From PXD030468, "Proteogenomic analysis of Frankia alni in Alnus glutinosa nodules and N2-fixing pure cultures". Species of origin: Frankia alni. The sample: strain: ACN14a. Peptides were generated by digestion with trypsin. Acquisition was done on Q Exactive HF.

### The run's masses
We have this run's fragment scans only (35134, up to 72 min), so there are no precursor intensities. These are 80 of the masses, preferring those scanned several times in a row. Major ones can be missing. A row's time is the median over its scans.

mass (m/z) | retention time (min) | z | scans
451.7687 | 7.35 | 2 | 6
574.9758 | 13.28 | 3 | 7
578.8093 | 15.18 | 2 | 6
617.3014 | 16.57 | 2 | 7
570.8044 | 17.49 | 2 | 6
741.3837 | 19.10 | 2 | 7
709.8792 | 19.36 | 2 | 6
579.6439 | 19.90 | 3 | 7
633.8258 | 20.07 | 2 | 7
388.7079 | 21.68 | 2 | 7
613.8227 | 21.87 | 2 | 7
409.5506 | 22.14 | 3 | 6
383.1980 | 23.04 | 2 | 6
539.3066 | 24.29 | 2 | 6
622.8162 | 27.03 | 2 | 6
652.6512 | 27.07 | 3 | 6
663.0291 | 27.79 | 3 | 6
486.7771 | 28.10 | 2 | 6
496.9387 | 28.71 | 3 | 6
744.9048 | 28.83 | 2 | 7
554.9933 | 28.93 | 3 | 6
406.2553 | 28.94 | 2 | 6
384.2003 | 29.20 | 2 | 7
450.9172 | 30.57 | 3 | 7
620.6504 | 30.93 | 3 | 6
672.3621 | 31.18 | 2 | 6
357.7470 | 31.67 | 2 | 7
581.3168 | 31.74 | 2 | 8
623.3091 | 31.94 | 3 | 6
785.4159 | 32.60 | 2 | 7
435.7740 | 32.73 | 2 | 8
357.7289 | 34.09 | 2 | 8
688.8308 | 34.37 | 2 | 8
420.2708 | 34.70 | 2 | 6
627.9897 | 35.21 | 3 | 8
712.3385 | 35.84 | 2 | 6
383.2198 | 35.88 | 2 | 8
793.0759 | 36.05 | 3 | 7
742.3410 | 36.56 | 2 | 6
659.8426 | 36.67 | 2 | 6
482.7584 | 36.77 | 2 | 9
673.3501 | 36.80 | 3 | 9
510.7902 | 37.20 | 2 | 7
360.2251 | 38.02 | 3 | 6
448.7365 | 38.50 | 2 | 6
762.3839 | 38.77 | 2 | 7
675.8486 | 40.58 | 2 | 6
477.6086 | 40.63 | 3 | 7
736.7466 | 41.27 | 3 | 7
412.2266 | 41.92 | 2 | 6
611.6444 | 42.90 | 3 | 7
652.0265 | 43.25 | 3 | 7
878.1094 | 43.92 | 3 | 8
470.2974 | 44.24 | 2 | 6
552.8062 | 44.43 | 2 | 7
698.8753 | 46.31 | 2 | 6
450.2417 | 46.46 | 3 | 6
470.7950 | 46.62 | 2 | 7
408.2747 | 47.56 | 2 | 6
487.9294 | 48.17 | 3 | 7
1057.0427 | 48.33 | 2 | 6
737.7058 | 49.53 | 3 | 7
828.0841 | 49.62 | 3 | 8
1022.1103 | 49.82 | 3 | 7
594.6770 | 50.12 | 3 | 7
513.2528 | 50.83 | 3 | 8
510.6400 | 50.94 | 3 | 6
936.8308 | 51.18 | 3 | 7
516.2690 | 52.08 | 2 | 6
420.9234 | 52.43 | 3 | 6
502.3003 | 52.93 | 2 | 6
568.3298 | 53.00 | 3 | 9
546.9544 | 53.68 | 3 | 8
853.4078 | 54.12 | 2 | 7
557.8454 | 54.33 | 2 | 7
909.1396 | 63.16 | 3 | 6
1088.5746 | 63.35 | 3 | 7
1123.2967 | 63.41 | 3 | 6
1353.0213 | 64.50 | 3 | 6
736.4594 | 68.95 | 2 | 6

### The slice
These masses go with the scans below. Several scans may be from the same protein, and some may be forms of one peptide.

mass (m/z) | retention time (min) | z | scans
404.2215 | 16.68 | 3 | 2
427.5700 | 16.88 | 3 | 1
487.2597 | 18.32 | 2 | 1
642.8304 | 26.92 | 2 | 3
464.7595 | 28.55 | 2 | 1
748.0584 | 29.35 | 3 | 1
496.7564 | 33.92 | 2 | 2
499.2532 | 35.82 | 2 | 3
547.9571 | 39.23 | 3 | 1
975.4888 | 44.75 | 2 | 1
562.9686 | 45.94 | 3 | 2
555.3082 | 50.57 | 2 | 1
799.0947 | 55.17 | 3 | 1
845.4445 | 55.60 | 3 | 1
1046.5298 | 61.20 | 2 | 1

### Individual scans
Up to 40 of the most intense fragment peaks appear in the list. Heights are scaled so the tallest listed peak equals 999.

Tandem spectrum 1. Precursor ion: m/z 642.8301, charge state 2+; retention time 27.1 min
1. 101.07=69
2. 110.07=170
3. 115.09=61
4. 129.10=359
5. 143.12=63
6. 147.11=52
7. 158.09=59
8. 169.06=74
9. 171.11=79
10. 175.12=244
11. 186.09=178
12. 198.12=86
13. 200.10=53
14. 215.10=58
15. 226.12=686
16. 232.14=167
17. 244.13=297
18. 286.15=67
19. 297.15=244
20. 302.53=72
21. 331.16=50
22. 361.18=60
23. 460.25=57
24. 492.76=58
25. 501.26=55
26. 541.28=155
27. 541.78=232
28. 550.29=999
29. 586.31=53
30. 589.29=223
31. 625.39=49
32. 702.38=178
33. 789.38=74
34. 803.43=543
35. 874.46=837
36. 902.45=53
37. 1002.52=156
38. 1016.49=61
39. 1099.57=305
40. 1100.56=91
Assignment: ANPQATIEVEGR
Probability correct: 0.99
Matched peaks: 101.07 = immonium Q; 158.09 = a2; 169.06 = b2-NH3; 175.12 = y1; 186.09 = b2; 198.12 = internal PQ-CO; 200.10 = internal QA; 226.12 = internal PQ; 232.14 = y2; 297.15 = internal PQA; 361.18 = y3; 460.25 = y4; 492.76 = y9-H2O^2+; 541.28 = y10-H2O^2+; 541.78 = y10-NH3^2+; 550.29 = y10^2+; 589.29 = y5; 702.38 = y6; 803.43 = y7; 874.46 = y8; 1002.52 = y9; 1099.57 = y10

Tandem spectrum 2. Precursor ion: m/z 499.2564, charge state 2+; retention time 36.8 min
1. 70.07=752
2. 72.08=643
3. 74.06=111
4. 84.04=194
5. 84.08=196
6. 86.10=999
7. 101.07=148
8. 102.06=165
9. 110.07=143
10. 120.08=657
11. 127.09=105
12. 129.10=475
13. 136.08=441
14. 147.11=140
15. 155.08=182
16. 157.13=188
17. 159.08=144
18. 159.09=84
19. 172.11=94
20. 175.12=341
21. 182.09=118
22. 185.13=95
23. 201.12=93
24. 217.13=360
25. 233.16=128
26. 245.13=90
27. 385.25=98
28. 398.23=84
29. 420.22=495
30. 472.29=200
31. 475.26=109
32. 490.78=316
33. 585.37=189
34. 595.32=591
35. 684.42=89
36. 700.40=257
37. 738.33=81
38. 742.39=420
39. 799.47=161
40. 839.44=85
Assignment: TGPFGYTVR
Probability correct: 0.95
Matched peaks: 70.07 = immonium P; 72.08 = immonium V; 74.06 = a1; 120.08 = immonium F; 127.09 = internal GP-CO; 136.08 = immonium Y; 155.08 = internal GP; 159.08 = b2; 175.12 = y1; 201.12 = internal TV; 217.13 = internal PF-CO; 245.13 = internal PF; 420.22 = y7^2+; 595.32 = y5; 742.39 = y6; 839.44 = y7
Probable second peptide in the scan: QAVDISPLR (2+, m/z 499.78): 385.25 = y3; 472.29 = y4; 585.37 = y5; 700.40 = y6; 799.47 = y7

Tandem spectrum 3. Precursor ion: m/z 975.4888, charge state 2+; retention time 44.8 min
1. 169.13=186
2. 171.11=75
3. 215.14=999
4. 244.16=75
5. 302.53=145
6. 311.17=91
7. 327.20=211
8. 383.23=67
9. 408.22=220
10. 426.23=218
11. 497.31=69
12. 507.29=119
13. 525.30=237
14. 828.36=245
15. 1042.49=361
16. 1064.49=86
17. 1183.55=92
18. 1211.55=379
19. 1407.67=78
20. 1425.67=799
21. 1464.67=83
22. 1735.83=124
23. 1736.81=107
Assignment: AVTGPVPTGQPGHSSTGGFPV
Probability correct: 0.90
Matched peaks: 171.11 = b2; 215.14 = y2; 244.16 = a3; 311.17 = b4-H2O; 408.22 = b5-H2O; 426.23 = b5; 497.31 = a6; 507.29 = b6-H2O; 525.30 = b6; 1042.49 = y11; 1407.67 = y15-H2O; 1425.67 = y15; 1735.83 = b19

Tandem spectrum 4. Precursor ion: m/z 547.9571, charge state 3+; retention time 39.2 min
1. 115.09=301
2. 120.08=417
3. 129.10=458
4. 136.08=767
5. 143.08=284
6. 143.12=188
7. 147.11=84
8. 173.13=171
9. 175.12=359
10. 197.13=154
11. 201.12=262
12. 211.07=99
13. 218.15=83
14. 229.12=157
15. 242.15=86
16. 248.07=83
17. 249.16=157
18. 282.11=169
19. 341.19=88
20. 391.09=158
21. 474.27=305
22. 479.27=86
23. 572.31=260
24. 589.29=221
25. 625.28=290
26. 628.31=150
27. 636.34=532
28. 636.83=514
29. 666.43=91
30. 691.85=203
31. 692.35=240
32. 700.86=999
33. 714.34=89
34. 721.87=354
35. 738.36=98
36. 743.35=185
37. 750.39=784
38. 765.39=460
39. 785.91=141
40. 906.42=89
Assignment: AAVEQADRLVDEAVR
Probability correct: 0.99
Matched peaks: 115.09 = a2; 143.08 = b2; 175.12 = y1; 201.12 = internal VE-CO; 229.12 = internal VE; 242.15 = b3; 474.27 = y4; 479.27 = y8^2+; 572.31 = y10^2+; 589.29 = y5; 636.34 = y11^2+; 691.85 = y12-H2O^2+; 692.35 = y12-NH3^2+; 700.86 = y12^2+; 750.39 = y13^2+; 785.91 = y14^2+

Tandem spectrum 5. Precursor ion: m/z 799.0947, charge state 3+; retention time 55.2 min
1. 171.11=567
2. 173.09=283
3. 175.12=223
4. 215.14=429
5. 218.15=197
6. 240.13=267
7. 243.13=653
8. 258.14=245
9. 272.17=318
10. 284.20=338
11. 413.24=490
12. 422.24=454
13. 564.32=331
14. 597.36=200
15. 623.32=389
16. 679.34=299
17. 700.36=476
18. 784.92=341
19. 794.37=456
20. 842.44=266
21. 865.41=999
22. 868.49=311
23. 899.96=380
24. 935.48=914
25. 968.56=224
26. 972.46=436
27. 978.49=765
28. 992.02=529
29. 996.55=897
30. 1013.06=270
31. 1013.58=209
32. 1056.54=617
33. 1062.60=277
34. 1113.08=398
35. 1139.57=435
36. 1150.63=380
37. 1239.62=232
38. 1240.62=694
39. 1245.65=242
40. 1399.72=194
Assignment: AVIELADRQPGPGLLADDAAGFAK
Probability correct: 0.99
Matched peaks: 171.11 = b2; 215.14 = internal IE-CO; 218.15 = y2; 243.13 = internal IE; 284.20 = b3; 413.24 = b4; 422.24 = y4; 564.32 = y6; 597.36 = b6; 623.32 = y13^2+; 679.34 = y7; 700.36 = y15^2+; 794.37 = y8; 842.44 = y17^2+; 865.41 = y9; 868.49 = b8; 899.96 = y18^2+; 935.48 = y19^2+; 978.49 = y10; 992.02 = y20^2+; 996.55 = b9; 1056.54 = y21^2+; 1113.08 = y22^2+; 1150.63 = b11; 1245.65 = y13; 1399.72 = y15

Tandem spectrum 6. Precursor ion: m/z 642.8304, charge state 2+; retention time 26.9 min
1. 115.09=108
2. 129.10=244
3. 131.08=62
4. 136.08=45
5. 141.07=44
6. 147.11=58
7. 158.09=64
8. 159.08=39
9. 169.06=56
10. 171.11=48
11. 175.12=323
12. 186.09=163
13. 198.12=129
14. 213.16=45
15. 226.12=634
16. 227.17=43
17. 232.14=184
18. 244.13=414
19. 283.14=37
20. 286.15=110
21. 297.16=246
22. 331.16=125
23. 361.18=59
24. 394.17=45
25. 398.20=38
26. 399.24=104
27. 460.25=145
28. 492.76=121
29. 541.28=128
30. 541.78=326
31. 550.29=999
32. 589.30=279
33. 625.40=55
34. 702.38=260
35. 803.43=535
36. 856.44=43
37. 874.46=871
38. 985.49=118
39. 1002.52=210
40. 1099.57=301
Same precursor as scan 1 and at about the same time. Shared peaks include that scan's y4, y5, y6, y7, y8, y9, y10 and y10^2+.
Assignment: ANPQATIEVEGR
Probability correct: 0.99
Matched peaks: 158.09 = a2; 169.06 = b2-NH3; 175.12 = y1; 186.09 = b2; 198.12 = internal PQ-CO; 226.12 = internal PQ; 232.14 = y2; 283.14 = b3; 297.16 = internal PQA; 361.18 = y3; 394.17 = b4-NH3; 398.20 = internal PQAT; 460.25 = y4; 492.76 = y9-H2O^2+; 541.28 = y10-H2O^2+; 541.78 = y10-NH3^2+; 550.29 = y10^2+; 589.30 = y5; 702.38 = y6; 803.43 = y7; 874.46 = y8; 985.49 = y9-NH3; 1002.52 = y9; 1099.57 = y10

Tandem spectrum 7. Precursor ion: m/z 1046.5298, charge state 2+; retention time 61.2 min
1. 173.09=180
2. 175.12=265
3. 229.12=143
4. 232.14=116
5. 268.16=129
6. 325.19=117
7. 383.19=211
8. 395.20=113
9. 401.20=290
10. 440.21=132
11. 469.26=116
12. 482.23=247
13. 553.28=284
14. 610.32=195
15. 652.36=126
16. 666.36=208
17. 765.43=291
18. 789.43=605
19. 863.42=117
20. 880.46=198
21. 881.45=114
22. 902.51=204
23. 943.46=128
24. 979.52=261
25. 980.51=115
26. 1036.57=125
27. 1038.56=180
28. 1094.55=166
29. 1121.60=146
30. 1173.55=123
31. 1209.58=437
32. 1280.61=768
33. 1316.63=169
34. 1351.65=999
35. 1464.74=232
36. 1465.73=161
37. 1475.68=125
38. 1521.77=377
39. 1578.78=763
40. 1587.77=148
Assignment: ATIDLGGLAADDVDVLASYGR
Probability correct: 0.99
Matched peaks: 173.09 = b2; 175.12 = y1; 229.12 = internal ID; 232.14 = y2; 268.16 = b3-H2O; 383.19 = b4-H2O; 395.20 = y3; 401.20 = b4; 482.23 = y4; 553.28 = y5; 610.32 = b7-H2O; 666.36 = y6; 765.43 = y7; 863.42 = y8-NH3; 880.46 = y8; 979.52 = y9; 980.51 = b11-H2O; 1094.55 = y10; 1209.58 = y11; 1280.61 = y12; 1351.65 = y13; 1464.74 = y14; 1521.77 = y15; 1578.78 = y16

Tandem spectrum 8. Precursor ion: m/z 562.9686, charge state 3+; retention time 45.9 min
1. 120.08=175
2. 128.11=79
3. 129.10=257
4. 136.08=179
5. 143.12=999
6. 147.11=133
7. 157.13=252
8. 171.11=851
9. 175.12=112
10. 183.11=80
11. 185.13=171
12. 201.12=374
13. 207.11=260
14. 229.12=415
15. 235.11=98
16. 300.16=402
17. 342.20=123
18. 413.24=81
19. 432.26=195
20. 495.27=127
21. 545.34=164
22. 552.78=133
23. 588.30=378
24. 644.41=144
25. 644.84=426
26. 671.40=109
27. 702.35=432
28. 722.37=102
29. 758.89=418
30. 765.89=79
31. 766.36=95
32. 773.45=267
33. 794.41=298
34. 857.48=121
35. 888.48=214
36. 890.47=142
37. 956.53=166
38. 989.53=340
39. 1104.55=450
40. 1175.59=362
Assignment: VALDLADTDEVIREK
Probability correct: 0.99
Matched peaks: 129.10 = y1-H2O; 143.12 = a2; 147.11 = y1; 157.13 = internal AL-CO; 171.11 = b2; 185.13 = internal AL; 201.12 = internal LD-CO; 229.12 = internal LD; 300.16 = internal ALD; 342.20 = internal LDL; 413.24 = internal ALDL; 432.26 = y3; 495.27 = y8^2+; 545.34 = y4; 552.78 = y9^2+; 588.30 = y10^2+; 644.41 = y5; 644.84 = y11^2+; 702.35 = y12^2+; 758.89 = y13^2+; 773.45 = y6; 794.41 = y14^2+; 888.48 = y7; 989.53 = y8; 1104.55 = y9; 1175.59 = y10

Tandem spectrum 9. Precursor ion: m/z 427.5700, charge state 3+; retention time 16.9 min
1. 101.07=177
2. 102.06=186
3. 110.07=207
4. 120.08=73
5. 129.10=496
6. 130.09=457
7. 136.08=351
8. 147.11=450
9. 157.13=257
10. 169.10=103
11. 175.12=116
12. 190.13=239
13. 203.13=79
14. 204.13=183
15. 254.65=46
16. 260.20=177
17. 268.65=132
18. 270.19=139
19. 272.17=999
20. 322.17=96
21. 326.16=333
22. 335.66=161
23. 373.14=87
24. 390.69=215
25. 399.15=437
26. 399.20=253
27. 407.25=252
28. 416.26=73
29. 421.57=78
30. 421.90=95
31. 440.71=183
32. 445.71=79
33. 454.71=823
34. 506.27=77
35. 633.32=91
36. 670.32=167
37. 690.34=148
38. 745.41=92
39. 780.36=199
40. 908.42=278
Assignment: no confident match

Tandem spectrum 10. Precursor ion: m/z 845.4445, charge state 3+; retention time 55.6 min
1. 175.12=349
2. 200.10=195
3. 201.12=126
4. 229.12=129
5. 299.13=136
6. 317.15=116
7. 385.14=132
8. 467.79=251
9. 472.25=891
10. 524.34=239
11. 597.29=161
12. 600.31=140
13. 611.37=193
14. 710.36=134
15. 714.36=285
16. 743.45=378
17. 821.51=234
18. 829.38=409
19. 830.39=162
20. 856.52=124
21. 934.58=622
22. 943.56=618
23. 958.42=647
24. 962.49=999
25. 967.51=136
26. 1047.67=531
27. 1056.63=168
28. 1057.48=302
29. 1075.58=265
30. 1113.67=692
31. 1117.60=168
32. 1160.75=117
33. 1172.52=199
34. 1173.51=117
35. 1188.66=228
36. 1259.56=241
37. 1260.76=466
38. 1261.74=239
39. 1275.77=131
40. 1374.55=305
Assignment: AQVGRVPLLLLDSDVEDNQPAER
Probability correct: 0.99
Matched peaks: 175.12 = y1; 200.10 = b2; 201.12 = internal LD-CO; 229.12 = internal LD; 467.79 = b9^2+; 472.25 = y4; 524.34 = b10^2+; 600.31 = y5; 611.37 = b6; 714.36 = y6; 821.51 = b8; 829.38 = y7; 934.58 = b9; 958.42 = y8; 962.49 = y17^2+; 1047.67 = b10; 1057.48 = y9; 1160.75 = b11; 1172.52 = y10; 1259.56 = y11; 1275.77 = b12; 1374.55 = y12

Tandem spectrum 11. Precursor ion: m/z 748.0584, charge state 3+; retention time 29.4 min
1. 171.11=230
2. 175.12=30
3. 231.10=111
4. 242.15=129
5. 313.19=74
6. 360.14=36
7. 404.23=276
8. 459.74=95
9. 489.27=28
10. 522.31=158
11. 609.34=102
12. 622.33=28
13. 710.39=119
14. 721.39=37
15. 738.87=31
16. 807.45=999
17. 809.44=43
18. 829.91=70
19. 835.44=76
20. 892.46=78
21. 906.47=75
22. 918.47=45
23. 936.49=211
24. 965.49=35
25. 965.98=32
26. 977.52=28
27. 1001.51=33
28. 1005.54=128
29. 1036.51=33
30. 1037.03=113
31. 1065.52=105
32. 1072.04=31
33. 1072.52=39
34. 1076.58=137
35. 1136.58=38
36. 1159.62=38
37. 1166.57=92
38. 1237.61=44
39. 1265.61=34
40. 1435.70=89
Assignment: VAAAASIHGGGIATEEPTSPHLR
Probability correct: 0.99
Matched peaks: 171.11 = b2; 175.12 = y1; 231.10 = internal TE; 242.15 = b3; 313.19 = b4; 360.14 = internal TEE; 404.23 = y7^2+; 459.74 = y8-H2O^2+; 522.31 = y4; 609.34 = y5; 710.39 = y6; 721.39 = b8; 807.45 = y7; 829.91 = y16^2+; 835.44 = b10; 892.46 = b11; 918.47 = y8-H2O; 936.49 = y8; 965.49 = y19^2+; 1005.54 = b12; 1036.51 = y21^2+; 1065.52 = y9; 1072.04 = y22^2+; 1076.58 = b13; 1159.62 = b14-H2O; 1166.57 = y10; 1237.61 = y11; 1435.70 = b16

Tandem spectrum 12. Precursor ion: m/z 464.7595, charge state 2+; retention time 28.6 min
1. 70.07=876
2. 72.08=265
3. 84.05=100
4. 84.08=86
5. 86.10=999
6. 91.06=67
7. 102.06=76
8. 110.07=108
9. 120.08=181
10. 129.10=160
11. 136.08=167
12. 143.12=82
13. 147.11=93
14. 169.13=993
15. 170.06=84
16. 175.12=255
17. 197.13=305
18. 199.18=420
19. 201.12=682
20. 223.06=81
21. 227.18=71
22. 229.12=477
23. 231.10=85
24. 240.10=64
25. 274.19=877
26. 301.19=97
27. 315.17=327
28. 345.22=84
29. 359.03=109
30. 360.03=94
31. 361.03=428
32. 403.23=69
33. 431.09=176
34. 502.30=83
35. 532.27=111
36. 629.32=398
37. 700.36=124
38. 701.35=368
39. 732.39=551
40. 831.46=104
Assignment: PVTEIDVR
Probability correct: 0.98
Matched peaks: 70.07 = immonium P; 72.08 = immonium V; 84.05 = immonium E-H2O; 86.10 = immonium L/I; 102.06 = immonium E; 169.13 = a2; 175.12 = y1; 197.13 = b2; 201.12 = internal VT; 229.12 = internal ID; 231.10 = internal TE; 274.19 = y2; 502.30 = y4; 732.39 = y6; 831.46 = y7

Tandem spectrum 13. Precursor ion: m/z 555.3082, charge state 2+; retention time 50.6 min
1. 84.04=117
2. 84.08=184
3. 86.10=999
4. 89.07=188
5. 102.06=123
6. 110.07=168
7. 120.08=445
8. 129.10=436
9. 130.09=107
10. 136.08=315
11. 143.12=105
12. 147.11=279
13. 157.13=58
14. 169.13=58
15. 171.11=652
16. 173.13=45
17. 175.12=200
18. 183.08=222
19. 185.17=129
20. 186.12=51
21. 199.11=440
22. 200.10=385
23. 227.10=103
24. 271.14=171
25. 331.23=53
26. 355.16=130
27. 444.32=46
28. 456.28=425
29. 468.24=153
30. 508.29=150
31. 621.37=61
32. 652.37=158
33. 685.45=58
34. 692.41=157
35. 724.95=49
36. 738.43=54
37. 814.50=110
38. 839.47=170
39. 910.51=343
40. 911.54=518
Assignment: AQAFALGYLR
Probability correct: 0.95
Matched peaks: 84.04 = immonium Q-NH3; 86.10 = immonium L/I; 120.08 = immonium F; 136.08 = immonium Y; 143.12 = internal LG-CO; 171.11 = internal LG; 175.12 = y1; 183.08 = b2-NH3; 200.10 = b2; 271.14 = b3; 508.29 = y4; 621.37 = y5; 692.41 = y6; 839.47 = y7; 910.51 = y8

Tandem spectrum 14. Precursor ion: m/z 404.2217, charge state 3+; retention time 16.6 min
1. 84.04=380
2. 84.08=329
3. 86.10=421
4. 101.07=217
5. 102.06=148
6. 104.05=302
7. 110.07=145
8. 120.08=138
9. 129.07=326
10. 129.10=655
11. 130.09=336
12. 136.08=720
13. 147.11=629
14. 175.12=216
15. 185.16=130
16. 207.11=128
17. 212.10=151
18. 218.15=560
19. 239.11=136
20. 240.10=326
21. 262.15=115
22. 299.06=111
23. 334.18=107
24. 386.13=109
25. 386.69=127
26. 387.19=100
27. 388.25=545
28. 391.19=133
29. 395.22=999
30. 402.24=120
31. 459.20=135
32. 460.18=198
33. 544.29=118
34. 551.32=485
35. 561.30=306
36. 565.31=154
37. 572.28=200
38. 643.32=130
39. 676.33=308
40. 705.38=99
Assignment: no confident match

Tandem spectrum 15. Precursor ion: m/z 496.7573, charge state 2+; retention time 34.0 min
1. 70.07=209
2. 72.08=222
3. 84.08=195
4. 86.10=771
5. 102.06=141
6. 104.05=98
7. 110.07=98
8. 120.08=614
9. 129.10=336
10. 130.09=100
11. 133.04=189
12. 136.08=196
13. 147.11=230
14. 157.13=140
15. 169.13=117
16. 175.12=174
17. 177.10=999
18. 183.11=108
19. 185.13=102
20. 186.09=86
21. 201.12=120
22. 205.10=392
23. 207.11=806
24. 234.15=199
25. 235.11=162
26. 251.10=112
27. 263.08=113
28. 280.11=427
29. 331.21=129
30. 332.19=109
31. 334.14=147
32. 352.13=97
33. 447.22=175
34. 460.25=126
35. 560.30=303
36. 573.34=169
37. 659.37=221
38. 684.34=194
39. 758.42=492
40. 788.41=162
Assignment: no peptide assigned

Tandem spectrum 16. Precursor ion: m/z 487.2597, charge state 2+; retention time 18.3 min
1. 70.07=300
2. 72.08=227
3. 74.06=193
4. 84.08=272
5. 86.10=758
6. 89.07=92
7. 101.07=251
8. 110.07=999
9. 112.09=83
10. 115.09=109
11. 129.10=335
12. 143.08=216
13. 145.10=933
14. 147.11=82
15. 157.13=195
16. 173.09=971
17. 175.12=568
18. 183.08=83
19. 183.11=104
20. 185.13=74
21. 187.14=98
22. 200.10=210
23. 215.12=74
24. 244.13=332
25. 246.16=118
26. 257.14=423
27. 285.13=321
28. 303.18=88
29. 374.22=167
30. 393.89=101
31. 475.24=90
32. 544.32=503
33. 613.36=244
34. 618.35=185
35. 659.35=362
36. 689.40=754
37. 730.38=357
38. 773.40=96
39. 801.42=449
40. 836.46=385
Assignment: TAAADGLAGAR
Probability correct: 0.90
Matched peaks: 74.06 = a1; 86.10 = immonium L/I; 112.09 = immonium R-NH3; 115.09 = internal AA-CO; 143.08 = internal AA; 145.10 = a2; 157.13 = internal LA-CO; 173.09 = b2; 175.12 = y1; 185.13 = internal LA; 200.10 = internal AGA; 244.13 = b3; 246.16 = y2; 303.18 = y3; 374.22 = y4; 544.32 = y6; 659.35 = y7; 730.38 = y8; 801.42 = y9

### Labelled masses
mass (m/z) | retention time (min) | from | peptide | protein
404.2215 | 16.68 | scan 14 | unassigned | -
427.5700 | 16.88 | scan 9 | unassigned | -
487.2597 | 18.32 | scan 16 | TAAADGLAGAR | glgP
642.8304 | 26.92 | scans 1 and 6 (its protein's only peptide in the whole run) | ANPQATIEVEGR | Uncharacterized protein (Q0RKS5) (rests on one peptide)
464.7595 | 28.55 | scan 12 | PVTEIDVR | Carboxymethylenebutenolidase (Q0RST8)
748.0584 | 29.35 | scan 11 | VAAAASIHGGGIATEEPTSPHLR | Carboxymethylenebutenolidase (Q0RST8)
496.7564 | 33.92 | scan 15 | unassigned | -
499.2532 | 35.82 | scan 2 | TGPFGYTVR | glgP
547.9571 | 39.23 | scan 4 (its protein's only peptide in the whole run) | AAVEQADRLVDEAVR | Uncharacterized protein (Q0RP96) (rests on one peptide)
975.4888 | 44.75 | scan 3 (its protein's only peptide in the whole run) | AVTGPVPTGQPGHSSTGGFPV | Squalene/phytoene dehydrogenase (Q0RQT5) (rests on one peptide)
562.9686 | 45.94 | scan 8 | VALDLADTDEVIREK | VOC domain-containing protein (Q0RKA8)
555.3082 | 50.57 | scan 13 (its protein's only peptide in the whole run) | AQAFALGYLR | Metalloprotease (Q0RJ33) (rests on one peptide)
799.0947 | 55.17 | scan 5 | AVIELADRQPGPGLLADDAAGFAK | glgP
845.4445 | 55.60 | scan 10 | AQVGRVPLLLLDSDVEDNQPAER | glgP
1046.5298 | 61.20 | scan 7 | ATIDLGGLAADDVDVLASYGR | glgP

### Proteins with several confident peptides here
- Scans 2, 5, 7, 10 and 16: 5 peptides of glycogen phosphorylase (glgP, Q0RDG0). These scans cover residues 212-234, 422-445, 718-728, 768-788 and 824-832 of its 852 residues.
- Scans 11 and 12: 2 peptides of Carboxymethylenebutenolidase (FRAAL0697, Q0RST8). These scans cover residues 2-9 and 147-169 of its 249 residues.